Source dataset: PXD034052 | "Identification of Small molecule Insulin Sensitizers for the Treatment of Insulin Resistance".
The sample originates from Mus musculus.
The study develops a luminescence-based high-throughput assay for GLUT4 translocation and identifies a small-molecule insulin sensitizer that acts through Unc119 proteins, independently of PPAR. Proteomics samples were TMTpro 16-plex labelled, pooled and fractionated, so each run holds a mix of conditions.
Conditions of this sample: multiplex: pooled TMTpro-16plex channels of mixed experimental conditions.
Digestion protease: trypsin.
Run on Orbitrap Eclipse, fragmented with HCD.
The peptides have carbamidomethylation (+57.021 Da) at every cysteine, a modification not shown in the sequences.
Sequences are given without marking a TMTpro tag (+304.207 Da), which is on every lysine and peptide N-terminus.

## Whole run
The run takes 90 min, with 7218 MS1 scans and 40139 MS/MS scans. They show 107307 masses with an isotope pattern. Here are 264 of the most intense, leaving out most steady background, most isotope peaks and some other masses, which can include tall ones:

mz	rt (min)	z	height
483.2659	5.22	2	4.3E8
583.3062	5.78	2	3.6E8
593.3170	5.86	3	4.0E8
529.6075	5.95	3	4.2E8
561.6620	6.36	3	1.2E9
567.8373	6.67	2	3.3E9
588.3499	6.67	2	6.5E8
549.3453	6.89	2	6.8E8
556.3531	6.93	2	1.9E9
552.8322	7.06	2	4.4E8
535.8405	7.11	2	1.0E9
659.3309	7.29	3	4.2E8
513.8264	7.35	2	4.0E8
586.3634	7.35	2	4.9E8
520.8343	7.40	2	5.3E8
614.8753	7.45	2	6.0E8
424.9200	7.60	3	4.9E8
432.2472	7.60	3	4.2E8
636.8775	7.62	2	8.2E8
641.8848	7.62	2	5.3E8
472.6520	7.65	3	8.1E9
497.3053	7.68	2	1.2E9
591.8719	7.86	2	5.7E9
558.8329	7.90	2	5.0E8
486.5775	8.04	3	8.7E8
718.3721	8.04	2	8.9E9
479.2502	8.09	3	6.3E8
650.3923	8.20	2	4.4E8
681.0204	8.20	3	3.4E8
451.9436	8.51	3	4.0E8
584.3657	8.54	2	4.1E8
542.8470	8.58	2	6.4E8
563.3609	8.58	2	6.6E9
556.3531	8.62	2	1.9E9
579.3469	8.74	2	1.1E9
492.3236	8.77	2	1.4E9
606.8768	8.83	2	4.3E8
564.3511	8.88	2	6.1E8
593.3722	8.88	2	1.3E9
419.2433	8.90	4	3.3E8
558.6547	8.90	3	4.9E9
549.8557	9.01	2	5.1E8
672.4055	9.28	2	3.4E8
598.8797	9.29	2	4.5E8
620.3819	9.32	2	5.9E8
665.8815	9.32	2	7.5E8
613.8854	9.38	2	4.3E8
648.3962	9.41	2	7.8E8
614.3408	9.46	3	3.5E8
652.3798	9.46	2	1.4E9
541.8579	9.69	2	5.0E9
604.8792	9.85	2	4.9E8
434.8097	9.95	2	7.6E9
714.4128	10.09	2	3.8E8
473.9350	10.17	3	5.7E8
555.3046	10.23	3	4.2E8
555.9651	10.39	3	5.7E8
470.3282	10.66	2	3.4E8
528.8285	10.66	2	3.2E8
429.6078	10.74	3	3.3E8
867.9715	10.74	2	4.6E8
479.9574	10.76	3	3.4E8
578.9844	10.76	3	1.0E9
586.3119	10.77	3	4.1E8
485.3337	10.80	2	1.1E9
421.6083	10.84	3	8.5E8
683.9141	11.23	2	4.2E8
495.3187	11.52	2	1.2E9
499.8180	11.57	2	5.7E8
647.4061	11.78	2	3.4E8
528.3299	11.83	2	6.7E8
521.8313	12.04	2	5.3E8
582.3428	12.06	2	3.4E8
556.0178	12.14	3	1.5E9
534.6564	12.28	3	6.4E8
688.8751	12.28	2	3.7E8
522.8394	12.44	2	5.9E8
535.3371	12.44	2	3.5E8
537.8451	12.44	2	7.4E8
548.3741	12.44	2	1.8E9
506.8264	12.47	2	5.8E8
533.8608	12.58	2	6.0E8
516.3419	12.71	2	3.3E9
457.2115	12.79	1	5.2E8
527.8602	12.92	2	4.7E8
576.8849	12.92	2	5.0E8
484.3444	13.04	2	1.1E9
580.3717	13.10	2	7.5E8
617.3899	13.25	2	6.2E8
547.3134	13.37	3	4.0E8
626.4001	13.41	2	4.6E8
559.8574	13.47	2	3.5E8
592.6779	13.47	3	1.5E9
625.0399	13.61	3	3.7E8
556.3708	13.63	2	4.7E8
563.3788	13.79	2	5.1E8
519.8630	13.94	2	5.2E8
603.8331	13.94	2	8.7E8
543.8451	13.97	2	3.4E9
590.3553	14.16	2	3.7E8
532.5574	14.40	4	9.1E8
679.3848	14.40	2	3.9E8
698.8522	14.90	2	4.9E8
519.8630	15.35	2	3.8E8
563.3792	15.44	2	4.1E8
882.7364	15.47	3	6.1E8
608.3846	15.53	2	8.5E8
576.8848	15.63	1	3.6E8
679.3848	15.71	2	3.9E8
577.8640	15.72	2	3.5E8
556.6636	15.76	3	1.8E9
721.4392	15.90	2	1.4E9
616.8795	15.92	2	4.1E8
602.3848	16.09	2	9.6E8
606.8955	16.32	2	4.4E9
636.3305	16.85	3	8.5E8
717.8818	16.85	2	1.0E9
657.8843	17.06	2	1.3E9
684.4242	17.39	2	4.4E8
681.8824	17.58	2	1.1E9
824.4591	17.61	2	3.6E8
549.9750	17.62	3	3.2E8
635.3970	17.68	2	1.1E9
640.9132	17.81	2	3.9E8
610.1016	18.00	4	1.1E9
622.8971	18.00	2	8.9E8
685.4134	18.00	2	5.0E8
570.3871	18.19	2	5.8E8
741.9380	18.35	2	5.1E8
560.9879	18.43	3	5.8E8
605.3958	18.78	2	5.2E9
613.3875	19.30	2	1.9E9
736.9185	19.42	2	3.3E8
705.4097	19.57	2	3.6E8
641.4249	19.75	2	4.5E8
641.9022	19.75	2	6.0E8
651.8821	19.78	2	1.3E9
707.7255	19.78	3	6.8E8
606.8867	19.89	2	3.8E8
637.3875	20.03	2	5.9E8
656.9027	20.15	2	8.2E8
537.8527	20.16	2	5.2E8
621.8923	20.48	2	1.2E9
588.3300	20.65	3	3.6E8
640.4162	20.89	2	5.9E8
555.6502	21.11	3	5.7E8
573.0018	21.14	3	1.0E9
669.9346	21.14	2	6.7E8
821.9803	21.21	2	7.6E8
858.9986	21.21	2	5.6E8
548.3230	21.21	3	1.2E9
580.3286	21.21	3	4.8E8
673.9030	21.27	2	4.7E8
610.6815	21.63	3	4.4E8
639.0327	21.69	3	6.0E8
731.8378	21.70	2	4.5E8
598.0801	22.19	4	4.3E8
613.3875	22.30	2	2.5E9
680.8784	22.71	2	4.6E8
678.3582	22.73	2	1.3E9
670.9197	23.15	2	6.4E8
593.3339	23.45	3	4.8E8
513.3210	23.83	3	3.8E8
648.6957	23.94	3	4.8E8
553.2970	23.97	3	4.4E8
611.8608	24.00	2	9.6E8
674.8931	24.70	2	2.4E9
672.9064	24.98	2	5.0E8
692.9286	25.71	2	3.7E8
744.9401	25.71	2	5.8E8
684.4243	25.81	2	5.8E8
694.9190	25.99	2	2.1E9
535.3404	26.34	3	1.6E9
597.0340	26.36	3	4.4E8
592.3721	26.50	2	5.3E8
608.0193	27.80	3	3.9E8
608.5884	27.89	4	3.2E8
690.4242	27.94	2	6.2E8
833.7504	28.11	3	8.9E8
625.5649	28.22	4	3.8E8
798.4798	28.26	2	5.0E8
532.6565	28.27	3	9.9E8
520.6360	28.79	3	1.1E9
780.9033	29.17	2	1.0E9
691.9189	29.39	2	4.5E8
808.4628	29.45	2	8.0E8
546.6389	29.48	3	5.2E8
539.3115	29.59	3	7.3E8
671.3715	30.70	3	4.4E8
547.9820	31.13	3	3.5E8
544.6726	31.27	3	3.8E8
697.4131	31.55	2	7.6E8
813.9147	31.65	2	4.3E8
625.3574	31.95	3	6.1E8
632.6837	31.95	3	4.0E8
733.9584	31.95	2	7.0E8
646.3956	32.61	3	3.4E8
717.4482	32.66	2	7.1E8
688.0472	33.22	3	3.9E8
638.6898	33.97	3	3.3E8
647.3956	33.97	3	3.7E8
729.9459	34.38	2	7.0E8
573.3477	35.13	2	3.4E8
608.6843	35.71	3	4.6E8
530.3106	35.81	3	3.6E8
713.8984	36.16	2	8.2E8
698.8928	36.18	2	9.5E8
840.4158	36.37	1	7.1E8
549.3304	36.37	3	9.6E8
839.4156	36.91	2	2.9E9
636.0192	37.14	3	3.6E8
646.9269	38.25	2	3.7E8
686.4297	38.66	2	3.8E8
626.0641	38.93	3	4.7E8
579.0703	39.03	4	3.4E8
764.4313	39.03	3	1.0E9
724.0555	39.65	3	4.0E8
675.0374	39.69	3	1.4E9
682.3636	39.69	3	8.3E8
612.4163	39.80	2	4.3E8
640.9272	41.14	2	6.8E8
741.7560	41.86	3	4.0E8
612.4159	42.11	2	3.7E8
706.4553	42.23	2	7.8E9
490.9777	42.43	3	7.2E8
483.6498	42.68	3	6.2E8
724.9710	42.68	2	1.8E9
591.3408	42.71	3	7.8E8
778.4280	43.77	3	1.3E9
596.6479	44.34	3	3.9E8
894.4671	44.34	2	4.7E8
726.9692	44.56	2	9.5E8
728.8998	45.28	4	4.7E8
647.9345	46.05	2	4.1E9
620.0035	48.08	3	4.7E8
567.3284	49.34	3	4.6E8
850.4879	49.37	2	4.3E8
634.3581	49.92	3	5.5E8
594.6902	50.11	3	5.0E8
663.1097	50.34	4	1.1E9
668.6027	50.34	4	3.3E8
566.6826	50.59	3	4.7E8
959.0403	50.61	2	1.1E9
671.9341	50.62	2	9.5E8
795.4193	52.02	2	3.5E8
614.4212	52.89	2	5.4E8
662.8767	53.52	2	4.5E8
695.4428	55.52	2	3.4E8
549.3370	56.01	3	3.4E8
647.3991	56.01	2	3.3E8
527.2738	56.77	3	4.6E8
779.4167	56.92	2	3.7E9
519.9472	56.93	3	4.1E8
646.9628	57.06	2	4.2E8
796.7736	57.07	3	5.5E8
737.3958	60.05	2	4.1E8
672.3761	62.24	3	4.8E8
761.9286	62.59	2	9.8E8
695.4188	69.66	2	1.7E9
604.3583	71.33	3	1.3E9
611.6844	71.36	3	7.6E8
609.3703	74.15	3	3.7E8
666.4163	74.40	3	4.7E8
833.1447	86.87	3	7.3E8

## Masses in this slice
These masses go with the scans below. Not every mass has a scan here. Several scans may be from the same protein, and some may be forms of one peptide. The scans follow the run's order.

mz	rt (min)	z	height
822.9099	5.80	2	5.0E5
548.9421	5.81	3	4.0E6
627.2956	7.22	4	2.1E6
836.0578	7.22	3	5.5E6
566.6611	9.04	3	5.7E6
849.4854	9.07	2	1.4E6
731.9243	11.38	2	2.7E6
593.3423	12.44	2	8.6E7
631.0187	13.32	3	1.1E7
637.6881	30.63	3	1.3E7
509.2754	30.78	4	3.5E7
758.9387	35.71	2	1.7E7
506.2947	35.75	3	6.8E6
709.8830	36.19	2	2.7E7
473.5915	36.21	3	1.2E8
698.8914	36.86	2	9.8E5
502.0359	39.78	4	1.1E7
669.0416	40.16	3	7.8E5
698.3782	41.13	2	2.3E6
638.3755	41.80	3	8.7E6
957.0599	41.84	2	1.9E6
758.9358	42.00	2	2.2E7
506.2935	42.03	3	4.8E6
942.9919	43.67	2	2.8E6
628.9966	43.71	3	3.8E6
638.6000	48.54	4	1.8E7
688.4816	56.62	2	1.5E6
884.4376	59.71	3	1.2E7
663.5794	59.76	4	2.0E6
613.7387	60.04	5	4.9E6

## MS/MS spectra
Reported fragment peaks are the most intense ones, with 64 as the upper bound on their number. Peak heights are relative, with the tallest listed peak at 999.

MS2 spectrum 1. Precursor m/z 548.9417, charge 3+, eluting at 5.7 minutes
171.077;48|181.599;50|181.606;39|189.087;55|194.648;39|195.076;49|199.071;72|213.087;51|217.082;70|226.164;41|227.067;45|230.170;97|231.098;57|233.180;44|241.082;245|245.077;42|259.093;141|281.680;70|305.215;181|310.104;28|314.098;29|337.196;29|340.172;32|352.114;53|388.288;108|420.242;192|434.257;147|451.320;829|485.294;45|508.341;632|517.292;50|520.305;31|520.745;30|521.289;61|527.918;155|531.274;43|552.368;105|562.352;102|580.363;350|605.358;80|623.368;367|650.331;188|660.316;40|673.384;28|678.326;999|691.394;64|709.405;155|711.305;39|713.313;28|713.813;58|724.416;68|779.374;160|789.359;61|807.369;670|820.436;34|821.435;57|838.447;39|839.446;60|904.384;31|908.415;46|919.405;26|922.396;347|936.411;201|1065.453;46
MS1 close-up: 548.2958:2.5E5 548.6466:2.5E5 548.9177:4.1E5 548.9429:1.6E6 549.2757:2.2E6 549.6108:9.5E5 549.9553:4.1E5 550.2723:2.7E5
Fragment annotation: [(226.16, "y1++"), (231.10, "EE-CO internal"), (241.08, "EE-H2O internal"), (259.09, "EE internal"), (281.68, "y2-H2O++"), (305.22, "cleaved tag"), (420.24, "b1+"), (451.32, "y1+"), (521.29, "a2+"), (531.27, "b2-H2O+"), (562.35, "y2-H2O+"), (580.36, "y2+"), (650.33, "a3+"), (660.32, "b3-H2O+"), (678.33, "b3+"), (691.39, "y3-H2O+"), (709.41, "y3+"), (779.37, "a4+"), (789.36, "b4-H2O+"), (807.37, "b4+"), (820.44, "y4-H2O+"), (838.45, "y4+"), (908.42, "a5+"), (936.41, "b5+"), (1065.45, "b6+")]
What it could be:
#1 DEEEEEEK | 95%
Source protein: Calnexin (Canx, P35564) (or a close relative)
Probably co-isolated: EDEEDTDGK (3+), giving y2+ 508.34, y3+ 623.37, y4+ 724.42, y5+ 839.45, b5+ 922.40

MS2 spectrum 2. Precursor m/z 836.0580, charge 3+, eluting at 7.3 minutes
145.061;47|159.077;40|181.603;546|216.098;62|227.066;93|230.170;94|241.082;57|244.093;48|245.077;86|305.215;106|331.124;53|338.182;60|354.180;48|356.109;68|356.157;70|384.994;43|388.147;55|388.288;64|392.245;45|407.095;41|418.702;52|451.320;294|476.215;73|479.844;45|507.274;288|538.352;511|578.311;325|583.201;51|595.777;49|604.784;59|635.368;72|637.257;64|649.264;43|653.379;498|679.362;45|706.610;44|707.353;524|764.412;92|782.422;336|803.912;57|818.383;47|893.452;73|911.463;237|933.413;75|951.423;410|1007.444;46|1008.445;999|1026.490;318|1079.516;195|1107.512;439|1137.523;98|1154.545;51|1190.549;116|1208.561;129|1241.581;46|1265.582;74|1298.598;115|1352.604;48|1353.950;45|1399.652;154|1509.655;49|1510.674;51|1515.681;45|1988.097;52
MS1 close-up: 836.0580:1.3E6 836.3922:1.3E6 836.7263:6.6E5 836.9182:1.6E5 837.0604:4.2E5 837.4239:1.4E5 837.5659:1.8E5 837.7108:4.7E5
Fragment annotation: [(145.06, "GS internal"), (159.08, "TG internal"), (216.10, "SQ internal"), (227.07, "ED-H2O internal"), (244.09, "QD internal"), (245.08, "ED internal"), (305.22, "cleaved tag"), (331.12, "SQD internal"), (388.15, "GSQD internal"), (392.25, "b1+"), (451.32, "y1+"), (507.27, "b2+"), (538.35, "y2+"), (578.31, "b3+"), (635.37, "y3-H2O+"), (653.38, "y3+"), (679.36, "a4+"), (707.35, "b4+"), (764.41, "y4-H2O+"), (782.42, "y4+"), (818.38, "b5-H2O+"), (893.45, "y5-H2O+"), (911.46, "y5+"), (933.41, "b6-H2O+"), (951.42, "b6+"), (1008.45, "b7+"), (1026.49, "y6+"), (1079.52, "a8+"), (1107.51, "b8+"), (1137.52, "y7-NH3+"), (1154.55, "y7+"), (1190.55, "b9-H2O+"), (1208.56, "b9+"), (1241.58, "y8+"), (1265.58, "b10+"), (1298.60, "y9+"), (1352.60, "b11+"), (1399.65, "y10+")]
What it could be:
#1 SDAEEDGVTGSQDEEDSK | 99%
Source protein: Calnexin (Canx, P35564)

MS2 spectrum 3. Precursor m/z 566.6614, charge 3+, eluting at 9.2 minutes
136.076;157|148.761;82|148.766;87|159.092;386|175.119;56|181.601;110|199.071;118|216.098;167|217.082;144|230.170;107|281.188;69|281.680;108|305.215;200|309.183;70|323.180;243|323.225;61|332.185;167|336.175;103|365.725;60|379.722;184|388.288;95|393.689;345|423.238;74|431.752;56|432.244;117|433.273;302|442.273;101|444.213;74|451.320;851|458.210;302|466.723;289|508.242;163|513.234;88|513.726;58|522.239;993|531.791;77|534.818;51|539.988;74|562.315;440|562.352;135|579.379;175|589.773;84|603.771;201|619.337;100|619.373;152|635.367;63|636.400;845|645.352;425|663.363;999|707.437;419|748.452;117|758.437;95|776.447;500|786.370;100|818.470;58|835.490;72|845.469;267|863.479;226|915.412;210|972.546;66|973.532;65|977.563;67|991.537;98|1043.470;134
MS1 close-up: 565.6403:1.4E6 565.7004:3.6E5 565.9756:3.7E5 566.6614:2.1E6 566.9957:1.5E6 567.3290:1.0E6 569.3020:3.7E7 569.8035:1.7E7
Fragment annotation: [(216.10, "SQ internal"), (281.68, "y2-NH3++"), (305.22, "cleaved tag"), (433.27, "b1+"), (451.32, "y1+"), (562.32, "b2+"), (562.35, "y2-NH3+"), (579.38, "y2+"), (619.37, "y3-NH3+"), (635.37, "a3+"), (636.40, "y3+"), (645.35, "b3-H2O+"), (663.36, "b3+"), (707.44, "y4+"), (748.45, "a4+"), (758.44, "b4-H2O+"), (776.45, "b4+"), (818.47, "y5-NH3+"), (835.49, "y5+"), (845.47, "b5-H2O+"), (863.48, "b5+"), (973.53, "b6-H2O+"), (991.54, "b6+")]
What it could be:
#1 QETLSQAGQK | 99%
Source protein: Tumor protein D54 (Tpd52l2, Q9CYZ2)

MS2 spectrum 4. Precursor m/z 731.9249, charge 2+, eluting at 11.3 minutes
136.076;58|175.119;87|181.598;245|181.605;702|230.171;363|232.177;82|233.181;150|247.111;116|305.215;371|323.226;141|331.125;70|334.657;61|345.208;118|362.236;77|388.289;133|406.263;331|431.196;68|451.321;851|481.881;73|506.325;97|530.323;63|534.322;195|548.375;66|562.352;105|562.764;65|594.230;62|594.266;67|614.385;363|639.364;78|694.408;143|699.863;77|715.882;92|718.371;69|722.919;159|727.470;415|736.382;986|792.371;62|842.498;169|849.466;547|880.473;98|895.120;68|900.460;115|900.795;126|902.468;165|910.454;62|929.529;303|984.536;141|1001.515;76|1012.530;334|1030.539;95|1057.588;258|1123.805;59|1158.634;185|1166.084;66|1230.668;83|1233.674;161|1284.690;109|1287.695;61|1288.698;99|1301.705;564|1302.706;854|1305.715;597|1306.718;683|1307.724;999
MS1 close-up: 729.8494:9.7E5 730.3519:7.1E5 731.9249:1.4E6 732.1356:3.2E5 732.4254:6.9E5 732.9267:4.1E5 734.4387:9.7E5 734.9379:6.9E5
Fragment annotation: [(136.08, "imm Y"), (305.22, "cleaved tag"), (331.13, "QSD internal"), (406.26, "b1+"), (451.32, "y1+"), (506.33, "a2+"), (534.32, "b2+"), (614.39, "y2+"), (718.37, "b4-H2O+"), (722.92, "precursor-H2O++"), (727.47, "y3+"), (736.38, "b4+"), (842.50, "y4+"), (849.47, "b5+"), (929.53, "y5+"), (984.54, "a6+"), (1012.53, "b6+"), (1057.59, "y6+")]
What it could be:
#1 TQSDLYK | 99%
Source protein: Tumor protein D54 (Tpd52l2, Q9CYZ2)

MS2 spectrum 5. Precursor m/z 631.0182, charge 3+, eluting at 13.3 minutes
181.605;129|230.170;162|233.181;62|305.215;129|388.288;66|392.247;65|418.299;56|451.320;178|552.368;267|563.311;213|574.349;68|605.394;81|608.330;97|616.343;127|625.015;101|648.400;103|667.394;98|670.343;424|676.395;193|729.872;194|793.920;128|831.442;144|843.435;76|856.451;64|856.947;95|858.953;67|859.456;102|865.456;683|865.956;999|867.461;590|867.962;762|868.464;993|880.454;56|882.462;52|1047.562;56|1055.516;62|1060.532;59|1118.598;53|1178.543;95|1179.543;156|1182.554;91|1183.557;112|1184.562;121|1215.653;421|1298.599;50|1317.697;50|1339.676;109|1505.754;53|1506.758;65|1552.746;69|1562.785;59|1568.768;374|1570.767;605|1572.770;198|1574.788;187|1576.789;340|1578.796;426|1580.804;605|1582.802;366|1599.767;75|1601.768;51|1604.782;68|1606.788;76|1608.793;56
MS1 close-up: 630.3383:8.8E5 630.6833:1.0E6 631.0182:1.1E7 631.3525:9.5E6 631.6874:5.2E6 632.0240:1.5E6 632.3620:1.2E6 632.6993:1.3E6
Fragment annotation: [(305.22, "cleaved tag"), (392.25, "b1+"), (451.32, "y1+"), (552.37, "y2+"), (563.31, "b3+"), (608.33, "y9++"), (625.02, "precursor-H2O+++"), (648.40, "a4+"), (676.40, "b4+"), (1047.56, "y7+"), (1118.60, "y8+"), (1215.65, "y9+"), (1339.68, "b11+")]
What it could be:
#1 SGNIPAGTTVDTK plus a sodium ion in place of a proton (+21.982 Da), site not determined | 40%
Source protein: Protein argonaute-2 (Ago2, Q8CJG0), if the peptide is right

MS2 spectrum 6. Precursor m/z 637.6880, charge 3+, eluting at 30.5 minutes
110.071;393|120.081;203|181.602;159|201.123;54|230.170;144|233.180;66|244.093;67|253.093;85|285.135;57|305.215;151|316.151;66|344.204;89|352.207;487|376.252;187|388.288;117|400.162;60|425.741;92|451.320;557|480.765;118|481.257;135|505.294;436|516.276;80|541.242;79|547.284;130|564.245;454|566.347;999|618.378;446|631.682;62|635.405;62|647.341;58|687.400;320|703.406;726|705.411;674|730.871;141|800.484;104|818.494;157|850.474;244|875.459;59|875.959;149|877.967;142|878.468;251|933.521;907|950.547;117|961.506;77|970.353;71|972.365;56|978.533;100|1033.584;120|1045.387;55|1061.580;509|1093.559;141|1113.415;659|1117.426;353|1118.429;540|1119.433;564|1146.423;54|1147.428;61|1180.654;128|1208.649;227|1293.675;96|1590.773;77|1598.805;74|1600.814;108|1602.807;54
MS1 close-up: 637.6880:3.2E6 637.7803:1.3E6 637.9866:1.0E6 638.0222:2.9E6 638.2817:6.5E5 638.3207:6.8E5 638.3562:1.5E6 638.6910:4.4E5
Fragment annotation: [(110.07, "imm H"), (120.08, "imm F"), (201.12, "LS internal"), (244.09, "DQ internal"), (253.09, "HD internal"), (285.14, "FH internal"), (305.22, "cleaved tag"), (316.15, "SLD internal"), (352.21, "y3++"), (376.25, "b1+"), (400.16, "FHD internal"), (425.74, "y4++"), (451.32, "y1+"), (480.77, "y5-H2O++"), (481.26, "y5-NH3++"), (505.29, "b2+"), (547.28, "y6++"), (566.35, "y2+"), (618.38, "b3+"), (631.68, "precursor-H2O+++"), (647.34, "y8++"), (687.40, "b4-H2O+"), (703.41, "y3+"), (705.41, "b4+"), (730.87, "b10++"), (800.48, "b5-H2O+"), (818.49, "b5+"), (850.47, "y4+"), (933.52, "b6+"), (961.51, "y5-NH3+"), (978.53, "y5+"), (1033.58, "a7+"), (1061.58, "b7+"), (1093.56, "y6+"), (1180.65, "a8+"), (1208.65, "b8+"), (1293.68, "y8+")]
What it could be:
#1 AELSLDQFHDK | 99%
Source protein: Calnexin (Canx, P35564)

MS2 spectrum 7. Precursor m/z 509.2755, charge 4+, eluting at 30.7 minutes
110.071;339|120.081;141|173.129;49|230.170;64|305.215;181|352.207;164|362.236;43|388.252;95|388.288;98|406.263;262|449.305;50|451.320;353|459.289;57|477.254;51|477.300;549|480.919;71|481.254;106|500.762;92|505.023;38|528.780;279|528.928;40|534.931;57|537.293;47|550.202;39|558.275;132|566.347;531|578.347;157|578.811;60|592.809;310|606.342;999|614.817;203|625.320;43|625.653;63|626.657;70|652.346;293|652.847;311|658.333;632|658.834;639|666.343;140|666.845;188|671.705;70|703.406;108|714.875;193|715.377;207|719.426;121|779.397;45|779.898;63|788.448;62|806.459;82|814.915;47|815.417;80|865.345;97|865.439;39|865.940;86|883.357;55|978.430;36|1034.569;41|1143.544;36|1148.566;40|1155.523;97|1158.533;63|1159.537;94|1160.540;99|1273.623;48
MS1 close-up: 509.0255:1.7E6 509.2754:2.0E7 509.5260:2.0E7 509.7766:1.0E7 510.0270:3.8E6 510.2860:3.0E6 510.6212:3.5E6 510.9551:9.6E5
Fragment annotation: no ion series assigned
What it could be: no reliable match

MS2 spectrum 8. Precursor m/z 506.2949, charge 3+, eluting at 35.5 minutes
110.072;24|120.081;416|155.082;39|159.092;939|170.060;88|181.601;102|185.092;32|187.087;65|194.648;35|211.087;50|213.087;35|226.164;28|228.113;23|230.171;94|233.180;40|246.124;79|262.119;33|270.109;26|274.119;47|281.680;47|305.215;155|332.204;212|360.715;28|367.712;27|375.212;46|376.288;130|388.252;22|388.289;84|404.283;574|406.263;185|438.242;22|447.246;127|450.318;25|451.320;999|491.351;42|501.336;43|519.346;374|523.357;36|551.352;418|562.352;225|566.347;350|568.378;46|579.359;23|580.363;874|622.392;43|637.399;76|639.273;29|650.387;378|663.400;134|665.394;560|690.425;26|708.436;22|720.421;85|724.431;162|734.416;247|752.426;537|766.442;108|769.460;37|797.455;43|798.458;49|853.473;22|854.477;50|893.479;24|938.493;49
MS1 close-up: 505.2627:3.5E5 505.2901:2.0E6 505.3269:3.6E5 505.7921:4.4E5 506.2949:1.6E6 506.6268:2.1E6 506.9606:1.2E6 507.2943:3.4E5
Fragment annotation: [(120.08, "imm F"), (226.16, "y1++"), (270.11, "GPD internal"), (305.22, "cleaved tag"), (332.20, "y3++"), (360.72, "y4++"), (406.26, "b1+"), (451.32, "y1+"), (491.35, "a2+"), (501.34, "b2-H2O+"), (519.35, "b2+"), (566.35, "y2+"), (622.39, "a3+"), (650.39, "b3+"), (663.40, "y3+"), (720.42, "y4+"), (769.46, "a4+"), (797.46, "b4+"), (854.48, "b5+")]
What it could be:
#1 TIMFGPDK | 99%
Source protein: Calnexin (Canx, P35564) (or a close relative)

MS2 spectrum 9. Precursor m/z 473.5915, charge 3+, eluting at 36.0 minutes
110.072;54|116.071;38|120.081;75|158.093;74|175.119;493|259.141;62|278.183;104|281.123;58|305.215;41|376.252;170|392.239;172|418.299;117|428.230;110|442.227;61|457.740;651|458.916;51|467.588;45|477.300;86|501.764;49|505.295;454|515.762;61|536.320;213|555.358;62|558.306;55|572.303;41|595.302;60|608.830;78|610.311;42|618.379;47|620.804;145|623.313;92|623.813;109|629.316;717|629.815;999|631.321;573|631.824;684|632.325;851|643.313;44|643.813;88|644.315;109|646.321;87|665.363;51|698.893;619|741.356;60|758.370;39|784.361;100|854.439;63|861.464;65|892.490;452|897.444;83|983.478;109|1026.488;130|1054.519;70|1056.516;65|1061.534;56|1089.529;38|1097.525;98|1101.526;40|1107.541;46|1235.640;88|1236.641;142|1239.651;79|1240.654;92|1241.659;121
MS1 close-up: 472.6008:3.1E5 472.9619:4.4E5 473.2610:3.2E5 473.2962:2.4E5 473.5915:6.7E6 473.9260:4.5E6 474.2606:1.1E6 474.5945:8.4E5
Fragment annotation: [(120.08, "imm F"), (158.09, "y1-NH3+"), (175.12, "y1+"), (259.14, "y2-NH3+"), (305.22, "cleaved tag"), (376.25, "b1+"), (457.74, "y7++"), (467.59, "precursor-H2O+++"), (477.30, "a2+"), (505.30, "b2+"), (536.32, "y4+"), (618.38, "b3+"), (784.36, "y6-NH3+"), (897.44, "y7-NH3+"), (1026.49, "y8-NH3+")]
What it could be:
#1 AELNEFLTR, carrying a sodium ion in place of a proton (+21.982 Da) at an undetermined site | 90%
Source protein: Small ribosomal subunit protein uS3 (Rps3, P62908)

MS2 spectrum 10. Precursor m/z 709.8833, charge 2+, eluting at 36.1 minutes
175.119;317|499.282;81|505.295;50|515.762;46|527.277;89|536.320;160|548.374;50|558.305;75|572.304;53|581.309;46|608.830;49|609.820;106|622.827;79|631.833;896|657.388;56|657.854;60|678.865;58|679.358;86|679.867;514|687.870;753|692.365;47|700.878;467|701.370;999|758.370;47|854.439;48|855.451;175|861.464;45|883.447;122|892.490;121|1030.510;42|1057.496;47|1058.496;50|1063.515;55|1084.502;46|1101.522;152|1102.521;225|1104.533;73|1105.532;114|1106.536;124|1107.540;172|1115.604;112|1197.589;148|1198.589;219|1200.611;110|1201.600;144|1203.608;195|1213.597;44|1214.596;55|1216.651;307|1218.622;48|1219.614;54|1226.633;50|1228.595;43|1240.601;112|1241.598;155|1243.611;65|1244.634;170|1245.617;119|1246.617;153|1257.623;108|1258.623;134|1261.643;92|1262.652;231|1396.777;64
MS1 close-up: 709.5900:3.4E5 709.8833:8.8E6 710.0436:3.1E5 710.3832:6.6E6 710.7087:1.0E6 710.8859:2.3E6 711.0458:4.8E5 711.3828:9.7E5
Fragment annotation: [(175.12, "y1+"), (499.28, "a2+"), (527.28, "b2+"), (536.32, "y4+"), (700.88, "precursor-H2O++"), (701.37, "precursor-NH3++"), (855.45, "a5+"), (883.45, "b5+"), (892.49, "y7+"), (1030.51, "b6+"), (1226.63, "b8-H2O+")]
What it could be:
#1 AELNEFLTR with a sodium ion in place of a proton (+21.982 Da); the site is not settled | 45%
Source protein: Small ribosomal subunit protein uS3 (Rps3, P62908), if the peptide is right

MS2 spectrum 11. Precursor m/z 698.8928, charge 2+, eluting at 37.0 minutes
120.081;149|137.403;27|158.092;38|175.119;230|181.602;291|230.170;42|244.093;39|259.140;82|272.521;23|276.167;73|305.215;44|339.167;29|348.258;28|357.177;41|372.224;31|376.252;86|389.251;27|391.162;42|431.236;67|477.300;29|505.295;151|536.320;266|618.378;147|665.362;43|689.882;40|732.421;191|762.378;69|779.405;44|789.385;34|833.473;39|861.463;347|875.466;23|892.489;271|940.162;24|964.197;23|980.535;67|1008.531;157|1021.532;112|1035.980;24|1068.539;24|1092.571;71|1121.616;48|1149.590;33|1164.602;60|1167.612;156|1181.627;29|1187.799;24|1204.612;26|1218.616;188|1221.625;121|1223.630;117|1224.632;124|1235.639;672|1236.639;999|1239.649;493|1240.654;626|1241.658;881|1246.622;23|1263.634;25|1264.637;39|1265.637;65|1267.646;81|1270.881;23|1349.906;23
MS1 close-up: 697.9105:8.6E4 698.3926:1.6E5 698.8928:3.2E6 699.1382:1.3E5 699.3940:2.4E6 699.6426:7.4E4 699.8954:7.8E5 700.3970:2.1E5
Compared with scan 9, the neutral mass is about 21.98 Da lighter. Recurring here: scan 9's b1+, b2+, b3+, y1+ and y4+.
Fragment annotation: [(120.08, "imm F"), (158.09, "y1-NH3+"), (175.12, "y1+"), (259.14, "y2-NH3+"), (276.17, "y2+"), (305.22, "cleaved tag"), (339.17, "ELN-H2O internal"), (348.26, "a1+"), (357.18, "ELN internal"), (372.22, "y3-NH3+"), (376.25, "b1+"), (389.25, "y3+"), (391.16, "NEF internal"), (477.30, "a2+"), (505.30, "b2+"), (536.32, "y4+"), (618.38, "b3+"), (665.36, "y5+"), (689.88, "precursor-H2O++"), (732.42, "b4+"), (762.38, "y6-NH3+"), (779.41, "y6+"), (833.47, "a5+"), (861.46, "b5+"), (875.47, "y7-NH3+"), (892.49, "y7+"), (980.54, "a6+"), (1008.53, "b6+"), (1021.53, "y8+"), (1121.62, "b7+")]
What it could be:
#1 AELNEFLTR | 99%
Source protein: Small ribosomal subunit protein uS3 (Rps3, P62908)

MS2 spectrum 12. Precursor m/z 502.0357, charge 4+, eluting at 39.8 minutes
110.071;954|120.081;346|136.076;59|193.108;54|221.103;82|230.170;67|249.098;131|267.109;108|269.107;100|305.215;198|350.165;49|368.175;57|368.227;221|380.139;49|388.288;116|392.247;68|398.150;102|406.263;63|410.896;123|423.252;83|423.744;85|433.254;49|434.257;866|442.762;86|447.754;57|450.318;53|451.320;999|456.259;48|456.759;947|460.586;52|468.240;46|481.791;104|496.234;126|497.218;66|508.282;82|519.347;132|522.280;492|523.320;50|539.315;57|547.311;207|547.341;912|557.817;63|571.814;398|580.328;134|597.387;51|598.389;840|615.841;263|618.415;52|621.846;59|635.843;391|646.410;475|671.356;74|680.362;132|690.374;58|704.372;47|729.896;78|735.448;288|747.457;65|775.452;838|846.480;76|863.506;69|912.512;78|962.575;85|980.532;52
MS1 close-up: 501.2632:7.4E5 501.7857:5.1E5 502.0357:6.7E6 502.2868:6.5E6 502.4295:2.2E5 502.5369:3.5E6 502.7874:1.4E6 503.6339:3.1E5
Fragment annotation: [(110.07, "imm H"), (120.08, "imm F"), (249.10, "EH-H2O internal"), (267.11, "EH internal"), (269.11, "HM internal"), (305.22, "cleaved tag"), (368.18, "HMV internal"), (368.23, "y3++"), (380.14, "EHM-H2O internal"), (398.15, "EHM internal"), (406.26, "a1+"), (410.90, "y7+++"), (423.74, "y4-NH3++"), (434.26, "b1+"), (447.75, "b5-H2O++"), (451.32, "y1+"), (456.76, "b5++"), (481.79, "y5++"), (496.23, "HMVQ internal"), (497.22, "VEHM internal"), (519.35, "a2+"), (522.28, "b6++"), (547.31, "y6++"), (547.34, "b2+"), (571.81, "b7++"), (598.39, "y2+"), (615.84, "y7++"), (618.42, "a3+"), (635.84, "b8++"), (646.41, "b3+"), (671.36, "y8-H2O++"), (680.36, "y8++"), (704.37, "b9++"), (729.90, "y9++"), (735.45, "y3+"), (747.46, "a4+"), (775.45, "b4+"), (846.48, "y4-NH3+"), (863.51, "y4+"), (912.51, "b5+"), (962.58, "y5+")]
What it could be:
#1 EIVEHMVQHFK | 99%
Source protein: Protein argonaute-2 (Ago2, Q8CJG0)

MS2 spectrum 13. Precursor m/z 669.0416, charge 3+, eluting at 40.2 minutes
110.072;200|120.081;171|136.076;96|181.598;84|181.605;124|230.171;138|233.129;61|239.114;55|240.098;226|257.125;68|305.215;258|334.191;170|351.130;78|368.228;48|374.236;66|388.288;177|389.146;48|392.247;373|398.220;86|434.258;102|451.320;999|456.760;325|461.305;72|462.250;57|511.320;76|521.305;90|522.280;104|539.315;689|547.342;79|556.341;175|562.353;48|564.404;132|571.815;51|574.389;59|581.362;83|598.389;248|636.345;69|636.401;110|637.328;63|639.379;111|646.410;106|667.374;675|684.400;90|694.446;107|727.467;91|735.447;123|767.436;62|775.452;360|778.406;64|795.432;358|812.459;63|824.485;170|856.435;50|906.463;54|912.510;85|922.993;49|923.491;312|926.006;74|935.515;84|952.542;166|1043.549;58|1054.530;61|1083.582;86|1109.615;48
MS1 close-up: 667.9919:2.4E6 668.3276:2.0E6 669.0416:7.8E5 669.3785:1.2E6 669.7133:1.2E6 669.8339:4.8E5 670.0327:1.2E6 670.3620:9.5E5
The same neutral mass as scan 12, at another charge and at about the same time. Recurring here: scan 12's b5+, b5++, b6++, b7++, y1+, y2+, y3+ and y3++.
Fragment annotation: [(110.07, "imm H"), (120.08, "imm F"), (305.22, "cleaved tag"), (368.23, "y3++"), (434.26, "b1+"), (451.32, "y1+"), (456.76, "b5++"), (522.28, "b6++"), (547.34, "b2+"), (571.82, "b7++"), (581.36, "y2-NH3+"), (598.39, "y2+"), (646.41, "b3+"), (735.45, "y3+"), (775.45, "b4+"), (912.51, "b5+"), (1043.55, "b6+")]
What it could be:
#1 EIVEHMVQHFK | 90%
Source protein: Protein argonaute-2 (Ago2, Q8CJG0)

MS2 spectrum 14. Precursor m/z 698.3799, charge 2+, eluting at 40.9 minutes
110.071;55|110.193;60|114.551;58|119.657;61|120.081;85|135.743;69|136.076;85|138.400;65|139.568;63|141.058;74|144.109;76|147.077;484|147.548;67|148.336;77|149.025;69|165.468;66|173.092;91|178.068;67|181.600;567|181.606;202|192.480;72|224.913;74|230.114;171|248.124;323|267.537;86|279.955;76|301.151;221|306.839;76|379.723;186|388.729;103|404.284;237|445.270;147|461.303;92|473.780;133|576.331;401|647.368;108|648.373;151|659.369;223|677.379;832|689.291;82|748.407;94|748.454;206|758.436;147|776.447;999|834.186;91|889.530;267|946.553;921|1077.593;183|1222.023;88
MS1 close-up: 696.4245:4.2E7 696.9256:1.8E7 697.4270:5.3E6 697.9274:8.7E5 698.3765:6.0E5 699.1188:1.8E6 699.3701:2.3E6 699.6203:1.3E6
Fragment annotation: [(147.08, "y1+"), (173.09, "AT internal"), (230.11, "y2-H2O+"), (248.12, "y2+"), (301.15, "y3-H2O+"), (404.28, "b1+"), (461.30, "b2+"), (576.33, "b3+"), (659.37, "b4-H2O+"), (677.38, "b4+"), (748.45, "a5+"), (758.44, "b5-H2O+"), (776.45, "b5+"), (889.53, "b6+"), (946.55, "b7+"), (1077.59, "b8+")]
What it could be:
#1 VGDTVLGMATQ | 99%
Source protein: Protein argonaute-2 (Ago2, Q8CJG0)

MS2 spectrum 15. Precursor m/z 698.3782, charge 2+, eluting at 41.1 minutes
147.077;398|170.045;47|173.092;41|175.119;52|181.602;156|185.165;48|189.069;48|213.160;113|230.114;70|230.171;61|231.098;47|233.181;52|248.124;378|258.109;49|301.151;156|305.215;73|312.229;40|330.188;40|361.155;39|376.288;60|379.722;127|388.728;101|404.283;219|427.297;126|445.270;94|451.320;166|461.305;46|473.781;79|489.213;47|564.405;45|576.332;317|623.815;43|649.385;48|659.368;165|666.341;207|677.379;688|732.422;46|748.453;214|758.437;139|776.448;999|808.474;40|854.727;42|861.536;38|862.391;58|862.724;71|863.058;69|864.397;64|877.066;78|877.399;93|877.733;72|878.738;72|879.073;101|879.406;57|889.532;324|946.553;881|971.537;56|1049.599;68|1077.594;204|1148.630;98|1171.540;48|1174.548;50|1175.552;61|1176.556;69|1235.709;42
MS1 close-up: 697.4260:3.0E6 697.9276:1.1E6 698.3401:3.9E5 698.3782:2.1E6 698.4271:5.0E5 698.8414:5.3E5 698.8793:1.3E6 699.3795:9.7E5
The same precursor as scan 14 and at about the same time. Recurring here: that scan's b3+, b4+, b5+, b6+, b7+, b8+, y1+ and y2+.
Fragment annotation: [(147.08, "y1+"), (173.09, "AT internal"), (185.17, "VL-CO internal"), (189.07, "GM internal"), (213.16, "VL internal"), (230.11, "y2-H2O+"), (231.10, "y2-NH3+"), (248.12, "y2+"), (301.15, "y3-H2O+"), (305.22, "cleaved tag"), (361.16, "GMAT internal"), (376.29, "a1+"), (404.28, "b1+"), (461.31, "b2+"), (489.21, "y5-H2O+"), (576.33, "b3+"), (649.39, "a4+"), (659.37, "b4-H2O+"), (677.38, "b4+"), (748.45, "a5+"), (758.44, "b5-H2O+"), (776.45, "b5+"), (861.54, "a6+"), (889.53, "b6+"), (946.55, "b7+"), (1049.60, "a8+"), (1077.59, "b8+"), (1148.63, "b9+")]
What it could be:
#1 VGDTVLGMATQ | 99%
Source protein: Protein argonaute-2 (Ago2, Q8CJG0)

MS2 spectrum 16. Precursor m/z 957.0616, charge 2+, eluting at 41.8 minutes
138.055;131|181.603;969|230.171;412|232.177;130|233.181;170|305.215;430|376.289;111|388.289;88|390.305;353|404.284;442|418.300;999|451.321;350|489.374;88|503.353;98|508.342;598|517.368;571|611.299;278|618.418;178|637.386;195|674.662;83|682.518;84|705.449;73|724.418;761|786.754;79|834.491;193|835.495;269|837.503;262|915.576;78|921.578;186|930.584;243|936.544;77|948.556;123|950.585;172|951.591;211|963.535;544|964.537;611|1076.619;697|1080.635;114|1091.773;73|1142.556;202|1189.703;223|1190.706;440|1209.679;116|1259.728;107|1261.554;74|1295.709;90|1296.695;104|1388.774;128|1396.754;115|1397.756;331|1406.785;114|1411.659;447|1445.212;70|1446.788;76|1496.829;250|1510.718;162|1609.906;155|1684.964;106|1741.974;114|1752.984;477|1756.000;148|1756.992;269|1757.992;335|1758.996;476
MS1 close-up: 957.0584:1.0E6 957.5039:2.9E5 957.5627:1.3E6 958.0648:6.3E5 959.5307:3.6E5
Fragment annotation: [(305.22, "cleaved tag"), (390.31, "a1+"), (418.30, "b1+"), (451.32, "y1+"), (489.37, "a2+"), (508.34, "y2+"), (517.37, "b2+"), (618.42, "b3+"), (637.39, "y3+"), (705.45, "b4+"), (724.42, "y4+"), (834.49, "b5+"), (837.50, "y5+"), (948.56, "precursor-NH3++"), (950.59, "y6+"), (963.54, "b6+"), (964.54, "b6+ isotope"), (1076.62, "b7+"), (1189.70, "b8+"), (1295.71, "y9+"), (1396.75, "y10+")]
What it could be:
#1 LVTSEELISEGK | 99%
Source protein: ADP-sugar pyrophosphatase (Nudt5, Q9JKX6)

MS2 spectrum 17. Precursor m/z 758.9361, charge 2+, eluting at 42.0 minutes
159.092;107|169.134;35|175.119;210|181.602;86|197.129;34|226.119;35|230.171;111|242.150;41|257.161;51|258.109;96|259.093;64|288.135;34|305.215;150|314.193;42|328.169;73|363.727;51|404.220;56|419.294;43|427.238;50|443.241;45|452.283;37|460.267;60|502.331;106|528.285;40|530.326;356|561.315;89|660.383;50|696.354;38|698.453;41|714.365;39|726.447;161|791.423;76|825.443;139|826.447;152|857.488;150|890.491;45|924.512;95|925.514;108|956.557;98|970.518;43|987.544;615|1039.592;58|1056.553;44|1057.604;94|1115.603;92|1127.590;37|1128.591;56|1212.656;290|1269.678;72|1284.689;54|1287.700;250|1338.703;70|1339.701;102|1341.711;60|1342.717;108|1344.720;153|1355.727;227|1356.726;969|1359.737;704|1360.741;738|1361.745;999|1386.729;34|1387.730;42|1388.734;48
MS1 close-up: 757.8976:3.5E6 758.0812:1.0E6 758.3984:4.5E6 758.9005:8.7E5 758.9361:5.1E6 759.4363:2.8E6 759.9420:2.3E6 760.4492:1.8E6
Fragment annotation: [(159.09, "imm W"), (175.12, "y1+"), (257.16, "y2-NH3+"), (305.22, "cleaved tag"), (328.17, "PVM internal"), (427.24, "PVMV internal"), (443.24, "y3-NH3+"), (460.27, "y3+"), (502.33, "a2+"), (528.29, "PVMVT internal"), (530.33, "b2+"), (561.32, "y4+"), (660.38, "y5+"), (698.45, "a4+"), (714.37, "PVMVTW internal"), (726.45, "b4+"), (791.42, "y6+"), (857.49, "b5+"), (890.49, "y7+"), (956.56, "b6+"), (970.52, "y8-NH3+"), (987.54, "y8+"), (1039.59, "b7-H2O+"), (1057.60, "b7+"), (1115.60, "y9+")]
What it could be:
#1 PQPVMVTWVR | 99%
Source protein: Cell adhesion molecule 1 (Cadm1, Q8R5M8)

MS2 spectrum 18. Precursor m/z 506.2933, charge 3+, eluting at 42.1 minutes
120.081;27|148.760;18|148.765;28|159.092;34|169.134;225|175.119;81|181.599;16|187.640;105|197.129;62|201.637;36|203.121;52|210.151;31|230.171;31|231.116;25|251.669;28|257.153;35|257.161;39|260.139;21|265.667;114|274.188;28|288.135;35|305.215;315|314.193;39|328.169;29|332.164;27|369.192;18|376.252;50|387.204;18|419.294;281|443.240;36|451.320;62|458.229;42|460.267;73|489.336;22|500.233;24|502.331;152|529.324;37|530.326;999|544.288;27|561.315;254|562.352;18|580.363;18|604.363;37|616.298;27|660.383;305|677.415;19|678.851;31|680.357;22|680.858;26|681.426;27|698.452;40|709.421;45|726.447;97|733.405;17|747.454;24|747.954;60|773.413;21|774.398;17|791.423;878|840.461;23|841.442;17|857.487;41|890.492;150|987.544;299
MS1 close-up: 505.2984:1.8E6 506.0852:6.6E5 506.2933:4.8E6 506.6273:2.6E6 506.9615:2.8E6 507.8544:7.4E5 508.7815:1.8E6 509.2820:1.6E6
The same neutral mass as scan 17, in a different charge state and at about the same time. The peaks in common include that scan's b5+, y1+, y3+, y4+, y5+, y6+, y7+ and y8+.
Fragment annotation: [(159.09, "imm W"), (169.13, "PV-CO internal"), (175.12, "y1+"), (197.13, "PV internal"), (203.12, "VM-CO internal"), (231.12, "VM internal"), (257.16, "y2-NH3+"), (260.14, "TW-CO internal"), (274.19, "y2+"), (288.14, "TW internal"), (305.22, "cleaved tag"), (328.17, "PVM internal"), (332.16, "MVT internal"), (369.19, "VTW-H2O internal"), (387.20, "VTW internal"), (443.24, "y3-NH3+"), (460.27, "y3+"), (502.33, "a2+"), (530.33, "b2+"), (544.29, "y4-NH3+"), (561.32, "y4+"), (660.38, "y5+"), (698.45, "a4+"), (709.42, "b4-NH3+"), (726.45, "b4+"), (773.41, "y6-H2O+"), (774.40, "y6-NH3+"), (791.42, "y6+"), (840.46, "b5-NH3+"), (857.49, "b5+"), (890.49, "y7+"), (987.54, "y8+")]
What it could be:
#1 PQPVMVTWVR | 99%
Source protein: Cell adhesion molecule 1 (Cadm1, Q8R5M8)

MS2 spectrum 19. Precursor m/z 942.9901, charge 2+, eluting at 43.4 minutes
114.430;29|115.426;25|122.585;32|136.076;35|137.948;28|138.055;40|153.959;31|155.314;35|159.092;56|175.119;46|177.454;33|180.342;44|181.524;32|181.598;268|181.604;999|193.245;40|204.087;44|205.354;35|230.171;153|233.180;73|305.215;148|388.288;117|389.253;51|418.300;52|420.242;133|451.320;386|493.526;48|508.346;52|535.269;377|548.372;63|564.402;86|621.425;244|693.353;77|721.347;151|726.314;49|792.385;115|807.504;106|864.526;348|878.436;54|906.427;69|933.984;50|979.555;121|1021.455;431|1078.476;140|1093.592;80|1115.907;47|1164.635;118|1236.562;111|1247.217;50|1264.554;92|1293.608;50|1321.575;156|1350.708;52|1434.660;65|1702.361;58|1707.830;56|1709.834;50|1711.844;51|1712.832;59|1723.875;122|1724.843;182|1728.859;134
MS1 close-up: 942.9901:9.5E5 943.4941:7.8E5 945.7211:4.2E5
Fragment annotation: [(159.09, "imm W"), (305.22, "cleaved tag"), (420.24, "b1+"), (451.32, "y1+"), (535.27, "b2+"), (564.40, "y2+"), (621.43, "y3+"), (693.35, "a3+"), (721.35, "b3+"), (792.39, "b4+"), (807.50, "y4+"), (864.53, "y5+"), (878.44, "a5+"), (906.43, "b5+"), (933.98, "precursor-H2O++"), (979.56, "y6+"), (1021.46, "b6+"), (1078.48, "b7+"), (1093.59, "y7+"), (1164.64, "y8+"), (1236.56, "a8+"), (1264.55, "b8+"), (1321.58, "b9+"), (1350.71, "y9+"), (1434.66, "b10+")]
What it could be:
#1 DDWANDGWGLK | 99%
Source protein: Calnexin (Canx, P35564)

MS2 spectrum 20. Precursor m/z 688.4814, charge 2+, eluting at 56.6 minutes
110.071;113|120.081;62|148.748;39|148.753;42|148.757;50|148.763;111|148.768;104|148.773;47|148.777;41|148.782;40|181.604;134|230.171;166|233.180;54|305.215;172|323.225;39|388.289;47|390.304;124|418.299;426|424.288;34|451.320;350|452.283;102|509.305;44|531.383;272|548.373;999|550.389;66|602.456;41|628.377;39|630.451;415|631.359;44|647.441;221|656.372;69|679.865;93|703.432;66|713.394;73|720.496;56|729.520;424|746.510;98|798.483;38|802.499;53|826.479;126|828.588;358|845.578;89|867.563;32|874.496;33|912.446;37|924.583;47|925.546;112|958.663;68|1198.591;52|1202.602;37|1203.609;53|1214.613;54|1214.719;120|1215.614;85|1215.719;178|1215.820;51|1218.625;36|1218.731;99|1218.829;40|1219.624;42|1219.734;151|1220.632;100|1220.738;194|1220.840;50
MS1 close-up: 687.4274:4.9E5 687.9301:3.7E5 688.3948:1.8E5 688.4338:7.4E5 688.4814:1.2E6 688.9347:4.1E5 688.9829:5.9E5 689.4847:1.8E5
Fragment annotation: [(305.22, "cleaved tag"), (390.30, "a1+"), (418.30, "b1+"), (451.32, "y1+"), (531.38, "b2+"), (548.37, "y2+"), (602.46, "a3+"), (630.45, "b3+"), (647.44, "y3+"), (729.52, "b4+"), (746.51, "y4+"), (828.59, "b5+"), (845.58, "y5+"), (958.66, "y6+")]
What it could be:
#1 LLVVVPK | 99%
Source protein: V-type proton ATPase subunit C 1 (Atp6v1c1, Q9Z1G3)

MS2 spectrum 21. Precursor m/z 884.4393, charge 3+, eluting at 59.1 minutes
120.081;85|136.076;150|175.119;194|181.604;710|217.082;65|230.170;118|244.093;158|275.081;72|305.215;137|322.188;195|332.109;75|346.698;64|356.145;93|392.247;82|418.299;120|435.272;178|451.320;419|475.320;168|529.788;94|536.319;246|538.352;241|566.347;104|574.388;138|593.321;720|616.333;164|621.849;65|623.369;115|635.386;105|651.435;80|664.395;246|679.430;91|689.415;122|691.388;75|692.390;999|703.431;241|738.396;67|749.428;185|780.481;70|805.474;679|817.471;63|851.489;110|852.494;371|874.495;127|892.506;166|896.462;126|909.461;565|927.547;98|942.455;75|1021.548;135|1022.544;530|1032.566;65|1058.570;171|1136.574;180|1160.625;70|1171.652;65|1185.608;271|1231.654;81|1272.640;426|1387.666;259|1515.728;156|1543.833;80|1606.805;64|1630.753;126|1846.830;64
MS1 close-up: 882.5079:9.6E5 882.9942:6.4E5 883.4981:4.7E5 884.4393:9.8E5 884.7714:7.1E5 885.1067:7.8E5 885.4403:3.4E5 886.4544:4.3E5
Fragment annotation: [(120.08, "imm F"), (136.08, "imm Y"), (175.12, "y1+"), (217.08, "SE internal"), (244.09, "DQ internal"), (275.08, "CN internal"), (305.22, "cleaved tag"), (322.19, "y2+"), (332.11, "SED internal"), (392.25, "b1+"), (435.27, "y3+"), (536.32, "y4+"), (593.32, "b3+"), (635.39, "y5+"), (664.40, "a4+"), (692.39, "b4+"), (749.43, "y6+"), (805.47, "b5+"), (874.50, "b6-H2O+"), (892.51, "b6+"), (909.46, "y7+"), (1021.55, "b7+"), (1022.54, "y8+"), (1136.57, "b8+"), (1185.61, "y9+"), (1272.64, "y10+"), (1387.67, "y11+"), (1515.73, "y12+"), (1630.75, "y13+"), (1846.83, "y15+")]
What it could be:
#1 SSNVLSEDQDSYLCNVTLFR | 99%
Source protein: V-type proton ATPase subunit C 1 (Atp6v1c1, Q9Z1G3)

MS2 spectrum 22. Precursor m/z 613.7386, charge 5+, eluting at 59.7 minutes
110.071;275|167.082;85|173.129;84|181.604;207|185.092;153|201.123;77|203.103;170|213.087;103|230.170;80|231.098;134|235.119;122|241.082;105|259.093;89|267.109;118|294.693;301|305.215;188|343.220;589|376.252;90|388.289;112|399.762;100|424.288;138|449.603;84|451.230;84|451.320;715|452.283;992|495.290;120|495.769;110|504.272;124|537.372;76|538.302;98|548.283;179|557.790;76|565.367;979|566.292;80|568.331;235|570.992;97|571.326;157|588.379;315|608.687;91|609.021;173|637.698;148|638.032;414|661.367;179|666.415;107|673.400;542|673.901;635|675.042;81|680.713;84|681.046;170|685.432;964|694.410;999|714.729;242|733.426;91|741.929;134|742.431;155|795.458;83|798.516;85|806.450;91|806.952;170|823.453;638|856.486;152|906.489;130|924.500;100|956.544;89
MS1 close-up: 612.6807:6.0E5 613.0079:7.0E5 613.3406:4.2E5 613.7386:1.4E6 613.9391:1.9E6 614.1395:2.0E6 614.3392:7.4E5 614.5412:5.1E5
Fragment annotation: [(110.07, "imm H"), (173.13, "SL-CO internal"), (185.09, "TT-H2O internal"), (201.12, "SL internal"), (203.10, "TT internal"), (213.09, "ET-H2O internal"), (231.10, "ET internal"), (235.12, "HP internal"), (241.08, "EE-H2O internal"), (259.09, "EE internal"), (267.11, "EH internal"), (294.69, "y2++"), (305.22, "cleaved tag"), (343.22, "y3++"), (399.76, "y4++"), (424.29, "a1+"), (451.23, "IHAE internal"), (451.32, "y1+"), (452.28, "b1+"), (537.37, "a2+"), (548.28, "PIHAE internal"), (565.37, "b2+"), (568.33, "y7++"), (570.99, "y12+++"), (571.33, "y12+++ isotope"), (588.38, "y2+"), (608.69, "y13+++"), (609.02, "y13+++ isotope"), (637.70, "y14+++"), (661.37, "PIHAEL internal"), (666.42, "a3+"), (673.40, "y9++"), (673.90, "y9++ isotope"), (680.71, "y15+++"), (681.05, "y15+++ isotope"), (685.43, "y3+"), (694.41, "b3+"), (741.93, "y10++"), (742.43, "y10++ isotope"), (795.46, "a4+"), (798.52, "y4+"), (806.45, "y11++"), (806.95, "y11++ isotope"), (823.45, "b4+"), (906.49, "b5-H2O+"), (924.50, "b5+")]
What it could be:
#1 FLEETTESLVEHPIHAELPHK | 99%
Source protein: MKIAA3013 protein (Scaf11, Q6ZPE9)

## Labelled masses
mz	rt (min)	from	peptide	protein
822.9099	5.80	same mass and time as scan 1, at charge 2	DEEEEEEK	Canx (or a close relative)
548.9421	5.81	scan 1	DEEEEEEK	Canx (or a close relative)
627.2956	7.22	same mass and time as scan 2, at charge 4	SDAEEDGVTGSQDEEDSK	Canx
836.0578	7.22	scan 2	SDAEEDGVTGSQDEEDSK	Canx
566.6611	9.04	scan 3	QETLSQAGQK	Tpd52l2
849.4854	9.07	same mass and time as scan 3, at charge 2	QETLSQAGQK	Tpd52l2
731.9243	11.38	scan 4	TQSDLYK	Tpd52l2
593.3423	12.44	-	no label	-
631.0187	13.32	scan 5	SGNIPAGTTVDTK, carrying a sodium ion in place of a proton (+21.982 Da) at an undetermined site (only a guess)	Ago2, if the peptide is right
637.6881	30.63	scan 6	AELSLDQFHDK	Canx
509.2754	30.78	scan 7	no label	-
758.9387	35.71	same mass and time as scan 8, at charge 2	TIMFGPDK	Canx (or a close relative)
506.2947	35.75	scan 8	TIMFGPDK	Canx (or a close relative)
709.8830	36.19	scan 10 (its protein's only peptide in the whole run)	AELNEFLTR with a sodium ion in place of a proton (+21.982 Da) (unlocalised) (only a guess)	Rps3, if the peptide is right (rests on one peptide)
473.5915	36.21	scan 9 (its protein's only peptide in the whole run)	AELNEFLTR, carrying a sodium ion in place of a proton (+21.982 Da) at an undetermined site	Rps3 (rests on one peptide)
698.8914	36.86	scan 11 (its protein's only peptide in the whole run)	AELNEFLTR	Rps3 (rests on one peptide)
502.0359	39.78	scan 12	EIVEHMVQHFK	Ago2
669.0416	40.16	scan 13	EIVEHMVQHFK	Ago2
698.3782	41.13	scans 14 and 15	VGDTVLGMATQ	Ago2
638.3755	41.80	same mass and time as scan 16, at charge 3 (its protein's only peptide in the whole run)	LVTSEELISEGK	Nudt5 (rests on one peptide)
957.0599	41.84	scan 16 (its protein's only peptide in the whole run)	LVTSEELISEGK	Nudt5 (rests on one peptide)
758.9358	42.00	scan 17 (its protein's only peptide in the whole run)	PQPVMVTWVR	Cadm1 (rests on one peptide)
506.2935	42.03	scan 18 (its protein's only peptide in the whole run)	PQPVMVTWVR	Cadm1 (rests on one peptide)
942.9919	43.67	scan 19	DDWANDGWGLK	Canx
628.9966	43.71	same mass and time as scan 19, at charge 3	DDWANDGWGLK	Canx
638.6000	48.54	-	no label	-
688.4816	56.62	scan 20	LLVVVPK	Atp6v1c1
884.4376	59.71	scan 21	SSNVLSEDQDSYLCNVTLFR	Atp6v1c1
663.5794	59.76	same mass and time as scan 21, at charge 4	SSNVLSEDQDSYLCNVTLFR	Atp6v1c1
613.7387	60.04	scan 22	FLEETTESLVEHPIHAELPHK	Scaf11

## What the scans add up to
- Scans 1, 2, 6, 8 and 19: 5 peptides of Calnexin (Canx, P35564). These scans cover residues 173-183, 187-194, 449-459, 539-546 and 553-570 of its 591 residues. 2 of the peptides could also come from a close relative.
- Scans 3 and 4: 2 peptides of Tumor protein D54 (Tpd52l2, Q9CYZ2). These scans cover residues 121-127 and 130-139 of its 220 residues.
- Scans 12, 13, 14 and 15: 2 peptides of Protein argonaute-2 (Ago2, Q8CJG0). These scans cover residues 74-84 and 536-546 of its 860 residues. Scan 5 may belong here too.
- Scans 20 and 21: 2 peptides of V-type proton ATPase subunit C 1 (Atp6v1c1, Q9Z1G3). These scans cover residues 185-191 and 212-231 of its 382 residues.